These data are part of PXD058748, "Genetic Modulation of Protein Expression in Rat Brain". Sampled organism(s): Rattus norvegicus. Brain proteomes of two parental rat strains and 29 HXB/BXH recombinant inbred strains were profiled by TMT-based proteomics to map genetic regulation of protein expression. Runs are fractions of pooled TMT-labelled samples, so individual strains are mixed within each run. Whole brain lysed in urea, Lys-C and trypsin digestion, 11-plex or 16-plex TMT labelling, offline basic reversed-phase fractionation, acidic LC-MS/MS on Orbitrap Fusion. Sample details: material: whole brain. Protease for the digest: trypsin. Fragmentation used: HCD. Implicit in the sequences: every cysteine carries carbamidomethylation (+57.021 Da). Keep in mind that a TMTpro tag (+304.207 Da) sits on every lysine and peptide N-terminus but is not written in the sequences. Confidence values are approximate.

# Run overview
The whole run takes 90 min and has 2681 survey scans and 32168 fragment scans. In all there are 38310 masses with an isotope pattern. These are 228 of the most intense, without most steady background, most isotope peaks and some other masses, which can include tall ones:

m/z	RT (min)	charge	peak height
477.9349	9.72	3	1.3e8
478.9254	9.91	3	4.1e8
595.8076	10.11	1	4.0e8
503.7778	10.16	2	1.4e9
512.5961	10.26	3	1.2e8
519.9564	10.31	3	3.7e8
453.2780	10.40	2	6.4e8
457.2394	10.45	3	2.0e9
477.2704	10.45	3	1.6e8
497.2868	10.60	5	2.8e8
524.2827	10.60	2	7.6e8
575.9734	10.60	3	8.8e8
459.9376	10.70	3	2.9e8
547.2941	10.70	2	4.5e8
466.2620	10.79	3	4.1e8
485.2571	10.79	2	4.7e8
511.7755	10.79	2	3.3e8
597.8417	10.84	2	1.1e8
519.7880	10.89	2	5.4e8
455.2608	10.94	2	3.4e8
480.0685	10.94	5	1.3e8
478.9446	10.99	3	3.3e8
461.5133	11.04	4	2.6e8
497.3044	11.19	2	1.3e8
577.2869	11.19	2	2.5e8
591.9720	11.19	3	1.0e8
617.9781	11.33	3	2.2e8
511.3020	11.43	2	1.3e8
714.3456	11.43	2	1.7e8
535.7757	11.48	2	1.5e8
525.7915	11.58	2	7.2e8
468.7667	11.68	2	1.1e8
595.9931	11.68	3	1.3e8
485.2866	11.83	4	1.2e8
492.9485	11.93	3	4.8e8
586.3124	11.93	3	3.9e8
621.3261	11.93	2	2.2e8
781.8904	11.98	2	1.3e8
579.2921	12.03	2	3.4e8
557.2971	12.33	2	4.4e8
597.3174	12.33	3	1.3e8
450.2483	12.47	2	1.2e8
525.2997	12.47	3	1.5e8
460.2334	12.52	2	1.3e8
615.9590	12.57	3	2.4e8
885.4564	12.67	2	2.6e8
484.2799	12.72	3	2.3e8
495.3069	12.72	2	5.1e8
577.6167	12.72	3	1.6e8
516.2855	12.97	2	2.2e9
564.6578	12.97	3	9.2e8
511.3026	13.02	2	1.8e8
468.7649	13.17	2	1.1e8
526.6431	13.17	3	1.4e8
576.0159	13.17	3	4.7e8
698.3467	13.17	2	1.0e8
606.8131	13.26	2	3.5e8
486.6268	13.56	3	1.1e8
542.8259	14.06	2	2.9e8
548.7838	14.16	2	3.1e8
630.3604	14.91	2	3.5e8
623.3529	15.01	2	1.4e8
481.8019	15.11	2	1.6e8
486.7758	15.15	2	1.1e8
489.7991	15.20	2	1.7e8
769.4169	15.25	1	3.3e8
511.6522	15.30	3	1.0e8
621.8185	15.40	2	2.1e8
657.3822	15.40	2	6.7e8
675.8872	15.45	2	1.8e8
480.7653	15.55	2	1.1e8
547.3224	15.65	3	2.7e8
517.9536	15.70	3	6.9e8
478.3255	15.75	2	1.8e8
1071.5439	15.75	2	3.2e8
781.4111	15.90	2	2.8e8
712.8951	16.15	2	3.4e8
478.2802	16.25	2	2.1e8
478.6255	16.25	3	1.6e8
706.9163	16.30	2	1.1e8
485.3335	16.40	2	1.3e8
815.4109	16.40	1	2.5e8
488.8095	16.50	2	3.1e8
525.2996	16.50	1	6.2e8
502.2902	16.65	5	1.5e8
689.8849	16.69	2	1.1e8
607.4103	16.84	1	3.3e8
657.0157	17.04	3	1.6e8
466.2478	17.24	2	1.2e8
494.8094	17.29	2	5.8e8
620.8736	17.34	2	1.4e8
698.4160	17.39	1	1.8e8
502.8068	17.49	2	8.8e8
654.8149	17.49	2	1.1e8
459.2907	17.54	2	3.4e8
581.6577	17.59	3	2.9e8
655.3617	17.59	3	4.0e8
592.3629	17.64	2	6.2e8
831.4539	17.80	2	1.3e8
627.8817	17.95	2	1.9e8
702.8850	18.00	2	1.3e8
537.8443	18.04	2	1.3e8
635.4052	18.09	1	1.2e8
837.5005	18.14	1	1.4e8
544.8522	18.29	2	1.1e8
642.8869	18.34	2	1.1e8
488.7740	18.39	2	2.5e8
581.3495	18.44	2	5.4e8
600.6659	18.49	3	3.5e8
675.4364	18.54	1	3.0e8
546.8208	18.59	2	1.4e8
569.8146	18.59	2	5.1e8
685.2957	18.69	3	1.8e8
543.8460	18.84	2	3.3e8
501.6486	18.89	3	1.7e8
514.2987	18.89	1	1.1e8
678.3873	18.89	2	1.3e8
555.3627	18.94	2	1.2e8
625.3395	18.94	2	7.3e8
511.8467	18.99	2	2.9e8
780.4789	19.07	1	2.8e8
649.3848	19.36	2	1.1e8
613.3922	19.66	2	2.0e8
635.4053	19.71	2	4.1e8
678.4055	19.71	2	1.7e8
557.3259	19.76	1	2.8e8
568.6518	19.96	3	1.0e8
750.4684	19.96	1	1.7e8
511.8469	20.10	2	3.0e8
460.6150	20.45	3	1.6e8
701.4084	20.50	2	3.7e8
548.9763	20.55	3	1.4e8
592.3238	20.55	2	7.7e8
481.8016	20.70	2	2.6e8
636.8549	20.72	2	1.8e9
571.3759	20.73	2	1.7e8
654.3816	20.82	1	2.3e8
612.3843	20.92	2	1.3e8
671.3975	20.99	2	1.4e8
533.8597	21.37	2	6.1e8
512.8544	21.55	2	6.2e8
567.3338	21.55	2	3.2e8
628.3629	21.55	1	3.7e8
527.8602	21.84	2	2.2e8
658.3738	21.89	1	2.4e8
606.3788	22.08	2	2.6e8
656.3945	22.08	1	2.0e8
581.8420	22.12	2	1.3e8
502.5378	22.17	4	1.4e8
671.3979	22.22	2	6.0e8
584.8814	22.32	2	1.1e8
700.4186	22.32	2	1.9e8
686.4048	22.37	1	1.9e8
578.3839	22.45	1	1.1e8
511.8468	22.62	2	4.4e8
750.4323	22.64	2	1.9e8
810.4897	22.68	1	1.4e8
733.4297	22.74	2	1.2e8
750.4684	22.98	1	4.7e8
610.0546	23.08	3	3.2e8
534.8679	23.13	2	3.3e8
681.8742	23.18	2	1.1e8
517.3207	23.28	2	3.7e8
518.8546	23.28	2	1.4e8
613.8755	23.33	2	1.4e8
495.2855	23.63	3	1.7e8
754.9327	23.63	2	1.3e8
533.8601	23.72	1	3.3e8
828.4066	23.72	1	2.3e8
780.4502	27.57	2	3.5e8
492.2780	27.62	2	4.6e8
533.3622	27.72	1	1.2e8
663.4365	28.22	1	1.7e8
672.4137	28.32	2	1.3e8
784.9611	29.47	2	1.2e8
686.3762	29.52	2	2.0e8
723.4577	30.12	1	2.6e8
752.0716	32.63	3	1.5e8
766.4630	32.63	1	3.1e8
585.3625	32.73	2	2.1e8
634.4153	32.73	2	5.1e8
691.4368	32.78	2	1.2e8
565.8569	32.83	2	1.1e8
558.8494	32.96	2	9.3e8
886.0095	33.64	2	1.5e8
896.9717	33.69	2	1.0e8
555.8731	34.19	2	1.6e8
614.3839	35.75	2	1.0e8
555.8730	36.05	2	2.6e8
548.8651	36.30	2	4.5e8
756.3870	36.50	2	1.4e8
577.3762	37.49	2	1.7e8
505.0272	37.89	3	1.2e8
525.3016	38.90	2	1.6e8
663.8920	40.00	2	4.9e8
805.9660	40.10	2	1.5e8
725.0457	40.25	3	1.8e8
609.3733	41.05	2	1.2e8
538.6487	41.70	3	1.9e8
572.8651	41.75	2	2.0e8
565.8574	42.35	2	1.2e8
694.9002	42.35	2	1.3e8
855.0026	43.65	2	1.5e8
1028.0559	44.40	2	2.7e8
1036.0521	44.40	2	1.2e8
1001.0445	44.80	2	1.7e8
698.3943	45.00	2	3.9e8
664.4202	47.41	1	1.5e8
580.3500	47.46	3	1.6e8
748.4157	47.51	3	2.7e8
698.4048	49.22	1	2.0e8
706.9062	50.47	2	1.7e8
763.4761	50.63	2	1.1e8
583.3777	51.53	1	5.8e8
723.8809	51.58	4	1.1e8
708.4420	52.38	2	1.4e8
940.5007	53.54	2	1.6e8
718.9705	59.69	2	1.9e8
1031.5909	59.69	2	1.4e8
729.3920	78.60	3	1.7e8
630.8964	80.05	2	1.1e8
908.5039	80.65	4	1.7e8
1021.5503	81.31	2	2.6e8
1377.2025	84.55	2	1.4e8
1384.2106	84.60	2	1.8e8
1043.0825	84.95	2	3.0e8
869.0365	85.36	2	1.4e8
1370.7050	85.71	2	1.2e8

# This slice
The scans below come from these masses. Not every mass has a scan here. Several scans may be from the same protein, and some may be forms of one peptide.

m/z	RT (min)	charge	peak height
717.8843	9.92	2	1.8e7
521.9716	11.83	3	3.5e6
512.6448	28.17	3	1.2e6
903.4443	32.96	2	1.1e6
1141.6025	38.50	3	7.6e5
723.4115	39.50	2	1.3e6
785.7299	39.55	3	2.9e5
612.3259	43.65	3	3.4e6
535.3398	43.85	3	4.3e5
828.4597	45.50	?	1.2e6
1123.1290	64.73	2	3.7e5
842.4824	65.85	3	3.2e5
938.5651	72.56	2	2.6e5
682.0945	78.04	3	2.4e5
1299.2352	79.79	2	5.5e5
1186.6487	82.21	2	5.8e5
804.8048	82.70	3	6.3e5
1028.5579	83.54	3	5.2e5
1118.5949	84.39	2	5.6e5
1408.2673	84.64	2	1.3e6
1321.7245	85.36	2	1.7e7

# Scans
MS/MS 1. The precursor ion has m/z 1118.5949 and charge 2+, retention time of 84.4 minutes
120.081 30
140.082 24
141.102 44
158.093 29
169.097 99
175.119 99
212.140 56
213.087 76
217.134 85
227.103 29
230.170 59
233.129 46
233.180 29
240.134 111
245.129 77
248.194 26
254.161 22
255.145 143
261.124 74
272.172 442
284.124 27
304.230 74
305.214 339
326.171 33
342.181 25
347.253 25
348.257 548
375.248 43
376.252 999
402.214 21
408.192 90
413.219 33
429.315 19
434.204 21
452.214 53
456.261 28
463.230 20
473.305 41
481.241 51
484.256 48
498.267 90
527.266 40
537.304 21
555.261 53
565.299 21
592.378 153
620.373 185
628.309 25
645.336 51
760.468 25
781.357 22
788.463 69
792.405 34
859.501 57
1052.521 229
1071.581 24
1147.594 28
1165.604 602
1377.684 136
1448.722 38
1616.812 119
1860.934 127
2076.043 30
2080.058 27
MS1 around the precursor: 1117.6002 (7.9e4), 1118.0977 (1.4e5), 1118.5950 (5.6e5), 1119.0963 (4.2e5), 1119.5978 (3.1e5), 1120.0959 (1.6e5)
Fragment ions:
- 175.12: y1
- 272.17: y2
- 498.27: y4
- 645.34: y5
- 792.41: y6
- 1052.52: y8
- 1165.60: y9
- 1377.68: y11
- 1448.72: y12
- 1616.81: y14
- 1860.93: y16
- 376.25: b1
- 473.31: b2
- 620.37: b3
- 788.46: b5
- 859.50: b6
- 1071.58: b8
- 158.09: y1-NH3
- 254.16: y2-H2O
- 255.15: y2-NH3
- 481.24: y4-NH3
- 628.31: y5-NH3
- 1147.59: y9-H2O
- 348.26: a1
- 592.38: a3
- 760.47: a5
- 141.10: int(PA-CO)
- 169.10: int(PA)
- 213.09: int(PD)
- 217.13: int(PF-CO)
- 227.10: int(PE)
- 233.13: int(PY-CO)
- 240.13: int(PAA)
- 245.13: int(PF)
- 261.12: int(PY)
- 284.12: int(APD)
- 326.17: int(PDI)
- 342.18: int(PFP)
- 408.19: int(PYF)
- 413.22: int(PFPA)
- 452.21: int(PAAPD)
- 484.26: int(PFPAA)
- 555.26: int(PYFF)
- 565.30: int(PAAPDI)
- 781.36: int(PYFFPE)
- 120.08: immonium F
- 305.21: whole tag
Sequence: APFPAAPDIPYFFPEPR (confidence 0.99)
Protein: Adhesion G-protein coupled receptor G1 (Adgrg1, Q8K3V3)

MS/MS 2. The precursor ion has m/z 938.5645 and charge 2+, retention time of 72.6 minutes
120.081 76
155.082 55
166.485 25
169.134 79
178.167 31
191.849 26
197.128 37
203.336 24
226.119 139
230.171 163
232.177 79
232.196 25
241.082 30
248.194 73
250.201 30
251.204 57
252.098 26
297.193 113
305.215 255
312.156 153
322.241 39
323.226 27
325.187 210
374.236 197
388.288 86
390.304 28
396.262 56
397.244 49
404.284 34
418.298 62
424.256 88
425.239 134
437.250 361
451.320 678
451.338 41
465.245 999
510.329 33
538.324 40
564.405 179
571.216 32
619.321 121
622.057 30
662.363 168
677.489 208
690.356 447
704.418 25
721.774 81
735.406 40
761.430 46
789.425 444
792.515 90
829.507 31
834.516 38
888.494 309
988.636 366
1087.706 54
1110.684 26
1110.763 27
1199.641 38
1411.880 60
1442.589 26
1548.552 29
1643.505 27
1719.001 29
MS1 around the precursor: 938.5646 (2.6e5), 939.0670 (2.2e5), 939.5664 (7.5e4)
Fragment ions:
- 451.32: y1
- 564.41: y2
- 677.49: y3
- 792.52: y4
- 988.64: y6
- 1087.71: y7
- 1411.88: y11
- 465.25: b1
- 619.32: b3
- 690.36: b4
- 789.43: b5
- 888.49: b6
- 1199.64: b9
- 437.25: a1
- 662.36: a4
- 761.43: a5
- 155.08: int(PG)
- 169.13: int(VP-CO)
- 197.13: int(VP)
- 226.12: int(PGA)
- 312.16: int(PVD)
- 325.19: int(PGAV)
- 424.26: int(PGAVV)
- 425.24: int(PVDL)
- 538.32: int(PVDLL)
- 305.22: whole tag
Sequence: CPGAVVPVDLLK (confidence 0.99)
Protein: Family with sequence similarity 120 member C (Fam120c, A0A8I6A052)

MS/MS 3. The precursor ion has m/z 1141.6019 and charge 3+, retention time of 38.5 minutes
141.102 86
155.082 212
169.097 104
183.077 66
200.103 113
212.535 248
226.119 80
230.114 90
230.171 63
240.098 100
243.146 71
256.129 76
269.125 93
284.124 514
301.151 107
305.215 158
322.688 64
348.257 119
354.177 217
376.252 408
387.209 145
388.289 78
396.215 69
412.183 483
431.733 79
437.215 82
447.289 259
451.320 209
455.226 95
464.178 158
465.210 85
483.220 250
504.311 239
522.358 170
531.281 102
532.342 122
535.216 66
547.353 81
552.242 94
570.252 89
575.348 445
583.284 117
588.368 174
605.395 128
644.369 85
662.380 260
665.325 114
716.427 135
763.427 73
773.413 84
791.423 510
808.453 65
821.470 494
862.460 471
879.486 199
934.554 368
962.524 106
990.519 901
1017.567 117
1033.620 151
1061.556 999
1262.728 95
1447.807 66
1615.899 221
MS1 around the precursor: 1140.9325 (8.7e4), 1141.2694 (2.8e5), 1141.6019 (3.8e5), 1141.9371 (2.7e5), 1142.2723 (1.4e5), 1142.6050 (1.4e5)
Fragment ions:
- 451.32: y1
- 522.36: y2
- 376.25: b1
- 447.29: b2
- 504.31: b3
- 575.35: b4
- 662.38: b5
- 791.42: b6
- 862.46: b7
- 990.52: b8
- 1061.56: b9
- 605.40: y3-CH4SO
- 821.47: y5-CH4SO
- 934.55: y6-CH4SO
- 1033.62: y7-CH4SO
- 1262.73: y9-CH4SO
- 1447.81: y11-CH4SO
- 1615.90: y13-CH4SO
- 644.37: b5-H2O
- 773.41: b6-H2O
- 348.26: a1
- 547.35: a4
- 763.43: a6
- 962.52: a8
- 141.10: int(AP-CO)
- 155.08: int(PG)
- 169.10: int(AP)
- 200.10: int(AQ)
- 226.12: int(APG)
- 230.11: int(QT)
- 284.12: int(PGE)
- 354.18: int(QAPG)
- 412.18: int(PGEQ)
- 455.23: int(PAGQT)
- 483.22: int(PGEQA)
- 570.25: int(PGEQAS)
- 583.28: int(PAGQTQ)
- 305.22: whole tag
Sequence: AAGASEAQAPGEQASLPAGQTQVLSEM[Oxidation]AK (confidence 0.90)
Protein: GOLD domain-containing protein (Tmed8, A0ABK0M1P8)

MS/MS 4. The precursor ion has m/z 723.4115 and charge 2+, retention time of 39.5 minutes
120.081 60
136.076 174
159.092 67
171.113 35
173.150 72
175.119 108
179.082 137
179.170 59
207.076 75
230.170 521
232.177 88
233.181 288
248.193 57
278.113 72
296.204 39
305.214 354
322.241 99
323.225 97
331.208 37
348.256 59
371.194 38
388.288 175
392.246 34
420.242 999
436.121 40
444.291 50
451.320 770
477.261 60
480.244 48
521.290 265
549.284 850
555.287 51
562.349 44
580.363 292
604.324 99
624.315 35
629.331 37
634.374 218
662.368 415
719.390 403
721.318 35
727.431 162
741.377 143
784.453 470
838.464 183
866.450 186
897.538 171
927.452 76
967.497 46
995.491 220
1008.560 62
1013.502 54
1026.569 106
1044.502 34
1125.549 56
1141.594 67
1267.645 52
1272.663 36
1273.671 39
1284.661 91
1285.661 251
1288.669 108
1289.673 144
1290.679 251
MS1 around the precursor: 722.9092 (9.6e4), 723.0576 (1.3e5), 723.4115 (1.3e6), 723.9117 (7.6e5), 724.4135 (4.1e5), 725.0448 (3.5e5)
Fragment ions:
- 451.32: y1
- 580.36: y2
- 727.43: y3
- 784.45: y4
- 897.54: y5
- 420.24: b1
- 549.28: b2
- 662.37: b3
- 719.39: b4
- 562.35: y2-H2O
- 1008.56: y6-H2O
- 392.25: a1
- 521.29: a2
- 634.37: a3
- 171.11: int(IG)
- 120.08: immonium F
- 305.21: whole tag
Sequence: DEIGFEK (confidence 0.99)
Protein: SH3 and PX domains 2A (Sh3pxd2a, A0ABK0LP68)

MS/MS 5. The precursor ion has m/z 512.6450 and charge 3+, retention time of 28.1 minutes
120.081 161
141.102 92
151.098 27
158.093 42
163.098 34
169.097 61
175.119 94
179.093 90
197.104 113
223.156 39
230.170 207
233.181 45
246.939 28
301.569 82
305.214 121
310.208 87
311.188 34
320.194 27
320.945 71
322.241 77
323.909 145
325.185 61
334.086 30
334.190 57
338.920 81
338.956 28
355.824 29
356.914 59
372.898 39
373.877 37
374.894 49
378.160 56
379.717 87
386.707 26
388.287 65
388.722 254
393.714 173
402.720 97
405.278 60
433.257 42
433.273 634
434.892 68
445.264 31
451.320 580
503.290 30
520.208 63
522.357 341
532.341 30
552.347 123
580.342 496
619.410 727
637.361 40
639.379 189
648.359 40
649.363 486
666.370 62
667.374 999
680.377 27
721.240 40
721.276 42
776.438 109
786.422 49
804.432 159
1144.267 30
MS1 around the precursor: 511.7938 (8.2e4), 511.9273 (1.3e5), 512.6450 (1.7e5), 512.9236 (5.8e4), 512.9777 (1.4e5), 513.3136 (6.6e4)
Fragment ions:
- 451.32: y1
- 522.36: y2
- 619.41: y3
- 310.21: y3++
- 433.27: b1
- 580.34: b2
- 667.37: b3
- 804.43: b4
- 402.72: b4++
- 649.36: b3-H2O
- 786.42: b4-H2O
- 393.71: b4-H2O++
- 405.28: a1
- 552.35: a2
- 639.38: a3
- 776.44: a4
- 141.10: int(PA-CO)
- 169.10: int(PA)
- 120.08: immonium F
- 305.21: whole tag
Sequence: QFSHIPAK (confidence 0.99)
Protein: Calmodulin-regulated spectrin-associated protein 2 (Camsap2, D4AEC2)

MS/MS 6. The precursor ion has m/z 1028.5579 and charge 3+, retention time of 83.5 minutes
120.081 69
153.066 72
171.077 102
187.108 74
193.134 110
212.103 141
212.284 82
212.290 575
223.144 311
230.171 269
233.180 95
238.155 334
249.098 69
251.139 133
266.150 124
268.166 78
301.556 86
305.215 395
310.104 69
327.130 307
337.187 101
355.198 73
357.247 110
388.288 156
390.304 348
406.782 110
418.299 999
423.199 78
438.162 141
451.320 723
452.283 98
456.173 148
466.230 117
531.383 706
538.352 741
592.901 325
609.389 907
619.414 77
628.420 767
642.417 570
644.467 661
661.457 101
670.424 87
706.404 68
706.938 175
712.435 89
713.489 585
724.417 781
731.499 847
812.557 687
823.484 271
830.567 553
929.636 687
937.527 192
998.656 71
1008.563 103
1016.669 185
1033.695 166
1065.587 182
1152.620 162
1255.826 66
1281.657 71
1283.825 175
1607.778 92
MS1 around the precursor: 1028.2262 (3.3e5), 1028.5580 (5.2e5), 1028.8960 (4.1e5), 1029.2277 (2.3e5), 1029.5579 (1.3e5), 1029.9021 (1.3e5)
Fragment ions:
- 451.32: y1
- 538.35: y2
- 609.39: y3
- 724.42: y4
- 823.48: y5
- 937.53: y6
- 1008.56: y7
- 1065.59: y8
- 1152.62: y9
- 1281.66: y10
- 1607.78: y13
- 418.30: b1
- 531.38: b2
- 644.47: b3
- 731.50: b4
- 830.57: b5
- 929.64: b6
- 1016.67: b7
- 706.40: y4-H2O
- 713.49: b4-H2O
- 812.56: b5-H2O
- 998.66: b7-H2O
- 1283.83: b10-CH4SO
- 390.30: a1
- 187.11: int(SV)
- 212.10: int(PN)
- 327.13: int(PND)
- 456.17: int(EPND)
- 305.22: whole tag
Sequence: ILLSVVSM[Oxidation]LAEPNDESGANVDASK (confidence 0.99)
Protein: Ubiquitin-conjugating enzyme E2G 2 (Ube2g2, B2RYD0)

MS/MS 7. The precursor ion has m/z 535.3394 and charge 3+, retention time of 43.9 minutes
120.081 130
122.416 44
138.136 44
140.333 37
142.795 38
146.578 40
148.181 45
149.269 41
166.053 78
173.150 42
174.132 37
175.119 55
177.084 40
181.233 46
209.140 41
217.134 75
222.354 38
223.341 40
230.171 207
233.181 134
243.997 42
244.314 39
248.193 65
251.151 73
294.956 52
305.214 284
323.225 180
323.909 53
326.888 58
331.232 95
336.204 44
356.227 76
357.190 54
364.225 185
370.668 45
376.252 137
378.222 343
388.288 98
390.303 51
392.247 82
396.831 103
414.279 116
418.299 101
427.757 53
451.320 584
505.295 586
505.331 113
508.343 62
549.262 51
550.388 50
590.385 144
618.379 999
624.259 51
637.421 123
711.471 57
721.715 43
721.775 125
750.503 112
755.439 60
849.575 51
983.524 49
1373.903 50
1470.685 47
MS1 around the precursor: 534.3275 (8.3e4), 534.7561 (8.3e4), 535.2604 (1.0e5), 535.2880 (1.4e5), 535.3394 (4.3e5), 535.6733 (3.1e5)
Fragment ions:
- 451.32: y1
- 550.39: y2
- 637.42: y3
- 750.50: y4
- 849.58: y5
- 376.25: b1
- 505.30: b2
- 618.38: b3
- 755.44: b4
- 378.22: b4++
- 427.76: b5++
- 590.39: a3
- 251.15: int(LH)
- 305.21: whole tag
Sequence: AELHVLSVK (confidence 0.99)
Protein: Utrophin (Utrn, G3V7L1)

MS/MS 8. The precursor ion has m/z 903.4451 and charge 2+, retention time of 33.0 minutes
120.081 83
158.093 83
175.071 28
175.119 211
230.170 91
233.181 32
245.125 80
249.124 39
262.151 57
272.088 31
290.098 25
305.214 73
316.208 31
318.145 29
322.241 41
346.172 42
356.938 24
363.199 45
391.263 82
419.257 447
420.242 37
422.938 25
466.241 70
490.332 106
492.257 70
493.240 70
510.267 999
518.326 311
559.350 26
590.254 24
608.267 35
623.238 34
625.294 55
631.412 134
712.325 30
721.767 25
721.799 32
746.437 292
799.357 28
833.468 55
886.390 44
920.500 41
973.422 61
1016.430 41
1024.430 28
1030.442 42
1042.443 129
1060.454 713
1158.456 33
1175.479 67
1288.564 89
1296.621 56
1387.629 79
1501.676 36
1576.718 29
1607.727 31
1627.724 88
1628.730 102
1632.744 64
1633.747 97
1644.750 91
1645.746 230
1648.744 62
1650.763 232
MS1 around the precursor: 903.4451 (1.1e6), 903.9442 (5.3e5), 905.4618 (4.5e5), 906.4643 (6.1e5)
Fragment ions:
- 175.12: y1
- 262.15: y2
- 363.20: y3
- 510.27: y4
- 625.29: y5
- 712.33: y6
- 799.36: y7
- 886.39: y8
- 973.42: y9
- 1060.45: y10
- 1175.48: y11
- 1288.56: y12
- 1387.63: y13
- 419.26: b1
- 518.33: b2
- 631.41: b3
- 746.44: b4
- 833.47: b5
- 920.50: b6
- 1296.62: b10
- 158.09: y1-NH3
- 245.13: y2-NH3
- 346.17: y3-NH3
- 492.26: y4-H2O
- 493.24: y4-NH3
- 608.27: y5-NH3
- 1042.44: y10-H2O
- 1158.46: y11-NH3
- 391.26: a1
- 490.33: a2
- 175.07: int(SS)
- 249.12: int(FT)
- 272.09: int(DSS-H2O)
- 290.10: int(DSS)
- 120.08: immonium F
- 305.21: whole tag
Sequence: NVLDSSSSSDFTSR (confidence 0.99)
Protein: Calmodulin-regulated spectrin-associated protein 2 (Camsap2, D4AEC2)

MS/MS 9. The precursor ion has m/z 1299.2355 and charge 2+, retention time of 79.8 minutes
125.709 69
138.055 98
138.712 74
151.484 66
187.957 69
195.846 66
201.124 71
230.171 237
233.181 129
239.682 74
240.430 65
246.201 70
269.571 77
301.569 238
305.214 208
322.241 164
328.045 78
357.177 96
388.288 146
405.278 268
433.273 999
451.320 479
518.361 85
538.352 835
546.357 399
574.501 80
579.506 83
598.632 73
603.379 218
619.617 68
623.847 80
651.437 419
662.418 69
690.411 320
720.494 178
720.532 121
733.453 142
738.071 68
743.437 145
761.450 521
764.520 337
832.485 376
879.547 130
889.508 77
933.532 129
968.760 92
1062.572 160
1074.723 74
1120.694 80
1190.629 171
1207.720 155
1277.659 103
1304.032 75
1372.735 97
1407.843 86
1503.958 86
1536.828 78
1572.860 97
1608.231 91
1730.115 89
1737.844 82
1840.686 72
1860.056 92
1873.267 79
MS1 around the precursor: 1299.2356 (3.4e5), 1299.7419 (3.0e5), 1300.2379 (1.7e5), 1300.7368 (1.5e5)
Fragment ions:
- 451.32: y1
- 538.35: y2
- 651.44: y3
- 764.52: y4
- 879.55: y5
- 1120.69: y7
- 1207.72: y8
- 1407.84: y10
- 433.27: b1
- 546.36: b2
- 603.38: b3
- 690.41: b4
- 761.45: b5
- 832.49: b6
- 933.53: b7
- 1062.57: b8
- 1190.63: b9
- 1277.66: b10
- 743.44: b5-H2O
- 1372.74: b11-H2O
- 1572.86: b13-H2O
- 405.28: a1
- 518.36: a2
- 662.42: a4
- 733.45: a5
- 201.12: int(SL)
- 357.18: int(LQD)
- 305.21: whole tag
Sequence: QLGSAATEQSLSLQDLLSK (confidence 0.99)
Protein: Kinase non-catalytic C-lobe domain-containing protein 1 (Kndc1, D4A8Q2)

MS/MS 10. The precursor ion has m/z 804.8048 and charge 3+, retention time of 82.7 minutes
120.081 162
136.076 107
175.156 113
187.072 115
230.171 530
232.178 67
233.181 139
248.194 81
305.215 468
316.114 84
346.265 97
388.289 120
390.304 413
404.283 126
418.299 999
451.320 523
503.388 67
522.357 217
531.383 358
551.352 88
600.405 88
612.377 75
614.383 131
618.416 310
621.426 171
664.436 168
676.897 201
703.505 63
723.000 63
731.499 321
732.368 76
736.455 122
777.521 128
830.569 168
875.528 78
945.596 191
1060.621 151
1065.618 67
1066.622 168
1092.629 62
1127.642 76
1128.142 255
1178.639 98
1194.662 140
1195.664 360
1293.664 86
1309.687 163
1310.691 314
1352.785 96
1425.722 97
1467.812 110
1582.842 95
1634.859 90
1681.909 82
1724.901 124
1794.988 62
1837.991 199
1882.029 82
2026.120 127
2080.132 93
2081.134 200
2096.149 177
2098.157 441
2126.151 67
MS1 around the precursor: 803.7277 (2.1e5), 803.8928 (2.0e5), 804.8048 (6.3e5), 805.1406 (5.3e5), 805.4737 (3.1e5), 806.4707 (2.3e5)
Fragment ions:
- 451.32: y1
- 522.36: y2
- 621.43: y3
- 736.46: y4
- 612.38: y8++
- 1352.79: y9
- 676.90: y9++
- 1467.81: y10
- 1582.84: y11
- 1681.91: y12
- 1794.99: y13
- 1882.03: y14
- 418.30: b1
- 531.38: b2
- 618.42: b3
- 731.50: b4
- 830.57: b5
- 945.60: b6
- 1060.62: b7
- 875.53: y5-NH3
- 600.41: b3-H2O
- 390.30: a1
- 503.39: a2
- 703.51: a4
- 316.11: int(DEA)
- 120.08: immonium F
- 305.22: whole tag
Sequence: LLSLVDDEAFIRDVAK (confidence 0.99)
Protein: Glycogen phosphorylase, brain form (Pygb, P53534)

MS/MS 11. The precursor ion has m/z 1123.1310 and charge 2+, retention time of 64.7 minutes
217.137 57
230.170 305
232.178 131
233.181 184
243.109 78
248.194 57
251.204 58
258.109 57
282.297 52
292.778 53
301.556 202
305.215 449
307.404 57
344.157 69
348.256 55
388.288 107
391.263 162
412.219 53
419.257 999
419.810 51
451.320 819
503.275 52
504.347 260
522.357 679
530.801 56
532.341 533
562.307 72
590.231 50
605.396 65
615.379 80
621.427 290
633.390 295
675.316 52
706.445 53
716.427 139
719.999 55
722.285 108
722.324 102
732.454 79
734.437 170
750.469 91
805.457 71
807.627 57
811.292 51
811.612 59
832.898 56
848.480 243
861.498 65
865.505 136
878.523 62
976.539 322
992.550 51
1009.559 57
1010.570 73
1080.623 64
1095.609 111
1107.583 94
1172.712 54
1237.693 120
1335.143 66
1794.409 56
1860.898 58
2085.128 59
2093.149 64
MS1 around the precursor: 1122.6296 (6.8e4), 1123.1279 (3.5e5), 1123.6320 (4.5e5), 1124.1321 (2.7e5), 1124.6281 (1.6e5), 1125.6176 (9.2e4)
Fragment ions:
- 451.32: y1
- 522.36: y2
- 621.43: y3
- 750.47: y4
- 878.52: y5
- 1009.56: y6
- 419.26: b1
- 532.34: b2
- 633.39: b3
- 734.44: b4
- 848.48: b5
- 976.54: b6
- 732.45: y4-H2O
- 861.50: y5-NH3
- 992.55: y6-NH3
- 615.38: b3-H2O
- 716.43: b4-H2O
- 391.26: a1
- 504.35: a2
- 605.40: a3
- 706.45: a4
- 243.11: int(NQ)
- 258.11: int(QE)
- 344.16: int(TNQ)
- 305.22: whole tag
- 1010.57: y6 isotope
Sequence: NLTTNQFLMQEVAK (confidence 0.99)
Protein: Family with sequence similarity 120 member C (Fam120c, A0A8I6A052)

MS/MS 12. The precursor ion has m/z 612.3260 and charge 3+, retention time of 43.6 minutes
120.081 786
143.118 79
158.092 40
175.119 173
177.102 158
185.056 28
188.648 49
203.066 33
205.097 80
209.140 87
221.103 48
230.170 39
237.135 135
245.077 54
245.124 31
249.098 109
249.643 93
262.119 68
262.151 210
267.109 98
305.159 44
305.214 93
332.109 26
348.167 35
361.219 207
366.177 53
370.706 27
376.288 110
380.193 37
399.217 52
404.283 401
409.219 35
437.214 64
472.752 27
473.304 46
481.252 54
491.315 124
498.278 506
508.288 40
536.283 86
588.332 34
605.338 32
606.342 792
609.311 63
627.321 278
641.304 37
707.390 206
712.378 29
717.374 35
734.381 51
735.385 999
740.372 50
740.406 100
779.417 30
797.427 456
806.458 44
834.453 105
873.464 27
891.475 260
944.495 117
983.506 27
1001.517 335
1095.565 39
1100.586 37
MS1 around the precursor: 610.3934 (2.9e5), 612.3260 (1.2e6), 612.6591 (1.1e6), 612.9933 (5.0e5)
Fragment ions:
- 175.12: y1
- 262.15: y2
- 361.22: y3
- 498.28: y4
- 249.64: y4++
- 627.32: y5
- 740.41: y6
- 370.71: y6++
- 797.43: y7
- 399.22: y7++
- 944.50: y8
- 472.75: y8++
- 1001.52: y9
- 1100.59: y10
- 404.28: b1
- 491.32: b2
- 606.34: b3
- 735.39: b4
- 834.45: b5
- 891.48: b6
- 1095.57: b8
- 158.09: y1-NH3
- 245.12: y2-NH3
- 481.25: y4-NH3
- 609.31: y5-H2O
- 305.16: y5-H2O++
- 779.42: y7-H2O
- 983.51: y9-H2O
- 473.30: b2-H2O
- 588.33: b3-H2O
- 717.37: b4-H2O
- 873.46: b6-H2O
- 376.29: a1
- 707.39: a4
- 806.46: a5
- 177.10: int(GF-CO)
- 185.06: int(SD-H2O)
- 203.07: int(SD)
- 205.10: int(GF)
- 209.14: int(HV-CO)
- 237.14: int(HV)
- 245.08: int(DE)
- 249.10: int(EH-H2O)
- 262.12: int(GFG)
- 267.11: int(EH)
- 332.11: int(SDE)
- 348.17: int(EHV-H2O)
- 366.18: int(EHV)
- 380.19: int(LEH)
- 437.21: int(GLEH)
- 120.08: immonium F
- 305.21: whole tag
Sequence: VSDEVGFGLEHVSR (confidence 0.99)
Protein: Phosphofurin acidic cluster sorting protein 1 (Pacs1, O88588)

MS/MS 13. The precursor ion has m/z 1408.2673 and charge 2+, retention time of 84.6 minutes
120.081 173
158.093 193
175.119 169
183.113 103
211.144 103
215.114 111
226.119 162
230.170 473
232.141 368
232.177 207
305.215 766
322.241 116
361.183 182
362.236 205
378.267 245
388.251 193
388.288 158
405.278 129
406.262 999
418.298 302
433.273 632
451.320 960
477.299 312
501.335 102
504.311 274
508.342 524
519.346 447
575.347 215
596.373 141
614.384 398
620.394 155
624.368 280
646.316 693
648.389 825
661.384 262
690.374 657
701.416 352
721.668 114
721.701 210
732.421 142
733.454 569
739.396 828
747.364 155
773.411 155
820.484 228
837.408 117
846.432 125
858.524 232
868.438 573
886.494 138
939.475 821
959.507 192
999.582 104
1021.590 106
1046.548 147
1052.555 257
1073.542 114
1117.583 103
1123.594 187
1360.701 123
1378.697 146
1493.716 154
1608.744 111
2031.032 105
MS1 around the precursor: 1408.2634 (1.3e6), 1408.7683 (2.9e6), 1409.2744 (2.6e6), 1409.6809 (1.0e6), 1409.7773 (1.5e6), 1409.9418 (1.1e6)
Fragment ions:
- 451.32: y1
- 508.34: y2
- 733.45: y4
- 820.48: y5
- 406.26: b1
- 519.35: b2
- 648.39: b3
- 858.52: b5
- 1021.59: b6
- 501.34: b2-H2O
- 378.27: a1
- 620.39: a3
- 120.08: immonium F
- 305.22: whole tag
Sequence: TLEPLYQQLLSFEESPQGK (confidence 0.99)
Protein: Regulating synaptic membrane exocytosis protein 2 (Rims2, Q9JIS1)

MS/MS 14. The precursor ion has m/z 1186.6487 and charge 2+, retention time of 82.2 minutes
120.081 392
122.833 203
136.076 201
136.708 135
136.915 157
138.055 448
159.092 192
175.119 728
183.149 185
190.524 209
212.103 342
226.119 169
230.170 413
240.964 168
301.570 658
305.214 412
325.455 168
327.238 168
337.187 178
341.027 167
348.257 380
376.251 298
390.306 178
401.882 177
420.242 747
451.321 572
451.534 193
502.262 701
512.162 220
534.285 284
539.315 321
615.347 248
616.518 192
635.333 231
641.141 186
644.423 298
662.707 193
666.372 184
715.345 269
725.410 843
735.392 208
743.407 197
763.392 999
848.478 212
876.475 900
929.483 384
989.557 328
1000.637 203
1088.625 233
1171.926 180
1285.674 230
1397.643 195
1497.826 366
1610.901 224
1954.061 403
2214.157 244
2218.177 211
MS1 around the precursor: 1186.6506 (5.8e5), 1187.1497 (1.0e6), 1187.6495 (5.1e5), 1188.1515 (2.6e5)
Fragment ions:
- 175.12: y1
- 502.26: y4
- 615.35: y5
- 743.41: y6
- 929.48: y7
- 420.24: b1
- 534.29: b2
- 635.33: b3
- 763.39: b4
- 876.48: b5
- 989.56: b6
- 1088.63: b7
- 735.39: a4
- 848.48: a5
- 159.09: immonium W
- 305.21: whole tag
Sequence: DNTQLLVNQLWQLPTER (confidence 0.99)
Protein: Ribosome biogenesis regulatory protein homolog (Rrs1, A1A5P2)

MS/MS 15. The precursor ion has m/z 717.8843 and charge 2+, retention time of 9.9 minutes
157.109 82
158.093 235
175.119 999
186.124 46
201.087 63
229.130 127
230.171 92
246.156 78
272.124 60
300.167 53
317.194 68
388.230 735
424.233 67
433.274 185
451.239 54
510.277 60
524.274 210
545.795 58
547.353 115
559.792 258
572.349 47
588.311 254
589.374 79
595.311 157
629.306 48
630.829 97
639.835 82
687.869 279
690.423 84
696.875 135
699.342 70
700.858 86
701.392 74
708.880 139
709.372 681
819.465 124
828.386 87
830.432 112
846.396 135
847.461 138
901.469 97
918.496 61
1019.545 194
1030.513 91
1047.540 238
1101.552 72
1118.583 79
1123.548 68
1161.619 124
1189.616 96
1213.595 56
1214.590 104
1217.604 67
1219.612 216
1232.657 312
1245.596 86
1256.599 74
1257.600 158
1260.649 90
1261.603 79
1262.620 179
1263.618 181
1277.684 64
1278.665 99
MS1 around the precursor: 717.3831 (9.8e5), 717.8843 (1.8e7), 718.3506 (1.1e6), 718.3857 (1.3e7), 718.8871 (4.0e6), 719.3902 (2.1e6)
Fragment ions:
- 175.12: y1
- 246.16: y2
- 317.19: y3
- 388.23: y4
- 588.31: y6
- 846.40: y8
- 433.27: b1
- 589.37: b2
- 847.46: b4
- 918.50: b5
- 1047.54: b6
- 524.27: b6++
- 1118.58: b7
- 559.79: b7++
- 1189.62: b8
- 595.31: b8++
- 1260.65: b9
- 630.83: b9++
- 157.11: y1-H2O
- 158.09: y1-NH3
- 229.13: y2-NH3
- 300.17: y3-NH3
- 699.34: y7-H2O
- 828.39: y8-H2O
- 572.35: b2-NH3
- 701.39: b3-NH3
- 830.43: b4-NH3
- 901.47: b5-NH3
- 451.24: b5-NH3++
- 1030.51: b6-NH3
- 1101.55: b7-NH3
- 690.42: a3
- 819.47: a4
- 1019.55: a6
- 1161.62: a8
- 1232.66: a9
- 708.88: p-H2O++
- 709.37: p-NH3++
- 201.09: int(EA)
- 272.12: int(AEA)
Sequence: QREEAEAAAR (confidence 0.99)
Protein: Neurofilament heavy polypeptide (Nefh, P16884)

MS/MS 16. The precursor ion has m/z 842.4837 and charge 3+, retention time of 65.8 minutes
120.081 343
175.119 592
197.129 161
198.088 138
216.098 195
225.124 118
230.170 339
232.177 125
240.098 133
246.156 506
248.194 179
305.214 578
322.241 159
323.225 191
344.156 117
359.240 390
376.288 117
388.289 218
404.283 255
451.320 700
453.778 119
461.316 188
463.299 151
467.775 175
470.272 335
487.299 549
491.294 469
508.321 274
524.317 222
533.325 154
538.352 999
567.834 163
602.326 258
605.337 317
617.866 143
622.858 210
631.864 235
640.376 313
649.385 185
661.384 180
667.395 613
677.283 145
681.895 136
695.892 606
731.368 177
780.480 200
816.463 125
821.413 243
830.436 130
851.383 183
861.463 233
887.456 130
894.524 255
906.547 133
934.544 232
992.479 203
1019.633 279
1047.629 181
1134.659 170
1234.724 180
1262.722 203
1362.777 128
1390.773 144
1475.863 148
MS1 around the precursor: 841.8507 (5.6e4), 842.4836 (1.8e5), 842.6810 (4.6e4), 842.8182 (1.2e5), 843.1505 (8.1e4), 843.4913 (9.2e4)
Fragment ions:
- 451.32: y1
- 538.35: y2
- 667.40: y3
- 780.48: y4
- 894.52: y5
- 461.32: b1
- 934.54: b6
- 467.78: b6++
- 1047.63: b7
- 524.32: b7++
- 1134.66: b8
- 567.83: b8++
- 1262.72: b9
- 631.86: b9++
- 1390.77: b10
- 695.89: b10++
- 816.46: b12++
- 649.39: y3-H2O
- 622.86: b9-H2O++
- 906.55: a6
- 1019.63: a7
- 1234.72: a9
- 1362.78: a10
- 344.16: int(SQQ)
- 120.08: immonium F
- 305.21: whole tag
Sequence: RPSAAFISQQLQNLESK (confidence 0.99)
Protein: Adhesion G-protein coupled receptor G1 (Adgrg1, Q8K3V3)

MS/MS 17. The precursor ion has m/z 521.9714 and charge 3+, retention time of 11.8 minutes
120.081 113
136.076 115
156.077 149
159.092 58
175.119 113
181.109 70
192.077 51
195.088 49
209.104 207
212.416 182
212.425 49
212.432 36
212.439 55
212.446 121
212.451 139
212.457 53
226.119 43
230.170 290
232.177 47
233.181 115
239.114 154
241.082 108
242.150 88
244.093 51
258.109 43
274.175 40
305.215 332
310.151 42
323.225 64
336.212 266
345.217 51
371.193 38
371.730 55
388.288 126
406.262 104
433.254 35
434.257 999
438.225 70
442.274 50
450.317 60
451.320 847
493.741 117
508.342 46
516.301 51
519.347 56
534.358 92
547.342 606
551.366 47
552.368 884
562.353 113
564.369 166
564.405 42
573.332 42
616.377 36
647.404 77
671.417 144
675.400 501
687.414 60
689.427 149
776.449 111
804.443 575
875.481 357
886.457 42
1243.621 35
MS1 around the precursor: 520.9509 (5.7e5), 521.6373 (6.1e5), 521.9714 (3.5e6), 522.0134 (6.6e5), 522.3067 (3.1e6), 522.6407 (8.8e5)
Fragment ions:
- 451.32: y1
- 552.37: y2
- 689.43: y3
- 345.22: y3++
- 434.26: b1
- 547.34: b2
- 675.40: b3
- 804.44: b4
- 875.48: b5
- 534.36: y2-H2O
- 671.42: y3-H2O
- 336.21: y3-H2O++
- 371.73: y4-H2O++
- 406.26: a1
- 519.35: a2
- 647.40: a3
- 776.45: a4
- 516.30: p-NH3+++
- 181.11: int(AH-CO)
- 209.10: int(AH)
- 239.11: int(HT)
- 242.15: int(LQ)
- 258.11: int(QE)
- 310.15: int(AHT)
- 371.19: int(LQE)
- 305.22: whole tag
Sequence: ELQEAHTK (confidence 0.99)
Protein: Optineurin (Optn, Q8R5M4)

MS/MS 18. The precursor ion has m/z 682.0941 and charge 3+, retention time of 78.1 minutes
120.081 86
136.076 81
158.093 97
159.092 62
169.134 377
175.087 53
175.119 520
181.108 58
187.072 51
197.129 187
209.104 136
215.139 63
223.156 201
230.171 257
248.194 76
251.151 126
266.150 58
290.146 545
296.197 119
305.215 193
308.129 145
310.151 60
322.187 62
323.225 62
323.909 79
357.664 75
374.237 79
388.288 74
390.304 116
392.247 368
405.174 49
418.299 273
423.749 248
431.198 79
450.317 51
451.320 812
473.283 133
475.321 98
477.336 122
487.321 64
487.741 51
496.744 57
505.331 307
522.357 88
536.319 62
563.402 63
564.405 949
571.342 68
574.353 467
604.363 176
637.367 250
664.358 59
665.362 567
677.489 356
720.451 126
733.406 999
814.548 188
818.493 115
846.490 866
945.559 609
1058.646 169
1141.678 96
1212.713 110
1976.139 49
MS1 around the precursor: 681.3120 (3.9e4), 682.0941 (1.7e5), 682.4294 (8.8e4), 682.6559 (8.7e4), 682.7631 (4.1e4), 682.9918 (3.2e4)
Fragment ions:
- 451.32: y1
- 564.41: y2
- 677.49: y3
- 814.55: y4
- 418.30: b1
- 475.32: b2
- 604.36: b3
- 733.41: b4
- 846.49: b5
- 945.56: b6
- 1058.65: b7
- 1141.68: b8-H2O
- 1212.71: b9-H2O
- 390.30: a1
- 818.49: a5
- 181.11: int(AH-CO)
- 187.07: int(GE)
- 197.13: int(IT-H2O)
- 209.10: int(AH)
- 215.14: int(IT)
- 223.16: int(HI-CO)
- 251.15: int(HI)
- 310.15: int(TAH)
- 322.19: int(AHI)
- 305.22: whole tag
Sequence: IGEEIVITAHILK (confidence 0.99)
Protein: Acyl-coenzyme A thioesterase 13 (Acot13, A6KLF5)

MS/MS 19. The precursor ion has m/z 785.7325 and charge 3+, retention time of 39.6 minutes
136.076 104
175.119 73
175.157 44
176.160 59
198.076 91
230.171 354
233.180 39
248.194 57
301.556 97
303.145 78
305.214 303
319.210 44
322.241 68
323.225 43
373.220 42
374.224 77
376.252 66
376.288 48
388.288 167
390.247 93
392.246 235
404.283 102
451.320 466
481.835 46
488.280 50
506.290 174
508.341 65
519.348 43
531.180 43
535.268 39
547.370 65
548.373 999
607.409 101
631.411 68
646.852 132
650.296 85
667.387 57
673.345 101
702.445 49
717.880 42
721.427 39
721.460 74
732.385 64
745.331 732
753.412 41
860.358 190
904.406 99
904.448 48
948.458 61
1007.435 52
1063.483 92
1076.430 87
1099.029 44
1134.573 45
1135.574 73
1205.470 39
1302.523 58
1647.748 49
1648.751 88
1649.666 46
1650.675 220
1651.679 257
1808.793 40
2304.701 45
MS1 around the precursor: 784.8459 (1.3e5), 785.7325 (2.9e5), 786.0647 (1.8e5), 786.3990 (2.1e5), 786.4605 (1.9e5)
Fragment ions:
- 451.32: y1
- 548.37: y2
- 646.85: y7++
- 392.25: b1
- 506.29: b2
- 732.39: b4
- 948.46: b6
- 1063.48: b7
- 904.41: b12++
- 488.28: b2-H2O
- 136.08: immonium Y
- 305.21: whole tag
Sequence: SNPETDDYRYFDPK (confidence 0.99)
Protein: Sec1 family domain-containing protein 1 (Scfd1, Q62991)

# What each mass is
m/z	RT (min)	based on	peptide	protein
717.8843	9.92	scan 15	QREEAEAAAR	Nefh
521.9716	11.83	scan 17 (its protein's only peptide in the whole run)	ELQEAHTK	Optn (rests on one peptide)
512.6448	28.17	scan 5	QFSHIPAK	Camsap2
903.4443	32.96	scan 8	NVLDSSSSSDFTSR	Camsap2
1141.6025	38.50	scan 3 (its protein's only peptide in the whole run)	AAGASEAQAPGEQASLPAGQTQVLSEM[Oxidation]AK	Tmed8 (rests on one peptide)
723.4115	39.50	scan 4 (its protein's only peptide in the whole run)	DEIGFEK	Sh3pxd2a (rests on one peptide)
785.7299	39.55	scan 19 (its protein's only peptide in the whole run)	SNPETDDYRYFDPK	Scfd1 (rests on one peptide)
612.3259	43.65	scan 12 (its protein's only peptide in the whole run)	VSDEVGFGLEHVSR	Pacs1 (rests on one peptide)
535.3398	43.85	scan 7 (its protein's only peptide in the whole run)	AELHVLSVK	Utrn (rests on one peptide)
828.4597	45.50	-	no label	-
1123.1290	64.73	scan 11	NLTTNQFLMQEVAK	Fam120c
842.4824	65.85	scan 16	RPSAAFISQQLQNLESK	Adgrg1
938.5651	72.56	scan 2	CPGAVVPVDLLK	Fam120c
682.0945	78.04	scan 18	IGEEIVITAHILK	Acot13
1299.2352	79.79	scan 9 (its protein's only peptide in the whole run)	QLGSAATEQSLSLQDLLSK	Kndc1 (rests on one peptide)
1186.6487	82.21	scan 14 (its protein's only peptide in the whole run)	DNTQLLVNQLWQLPTER	Rrs1 (rests on one peptide)
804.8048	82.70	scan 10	LLSLVDDEAFIRDVAK	Pygb
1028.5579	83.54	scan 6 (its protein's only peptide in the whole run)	ILLSVVSM[Oxidation]LAEPNDESGANVDASK	Ube2g2 (rests on one peptide)
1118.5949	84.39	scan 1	APFPAAPDIPYFFPEPR	Adgrg1
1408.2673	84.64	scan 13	TLEPLYQQLLSFEESPQGK	Rims2
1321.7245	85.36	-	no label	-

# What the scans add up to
- Scans 1 and 16: 2 peptides of Adhesion G-protein coupled receptor G1 (Adgrg1, Q8K3V3). These scans cover residues 69-85 and 199-215 of its 687 residues.
- Scans 2 and 11: 2 peptides of Family with sequence similarity 120 member C (Fam120c, A0A8I6A052). These scans cover residues 153-164 and 420-433 of its 1229 residues.
- Scans 5 and 8: 2 peptides of Calmodulin-regulated spectrin-associated protein 2 (Camsap2, D4AEC2). These scans cover residues 370-383 and 1431-1438 of its 1470 residues.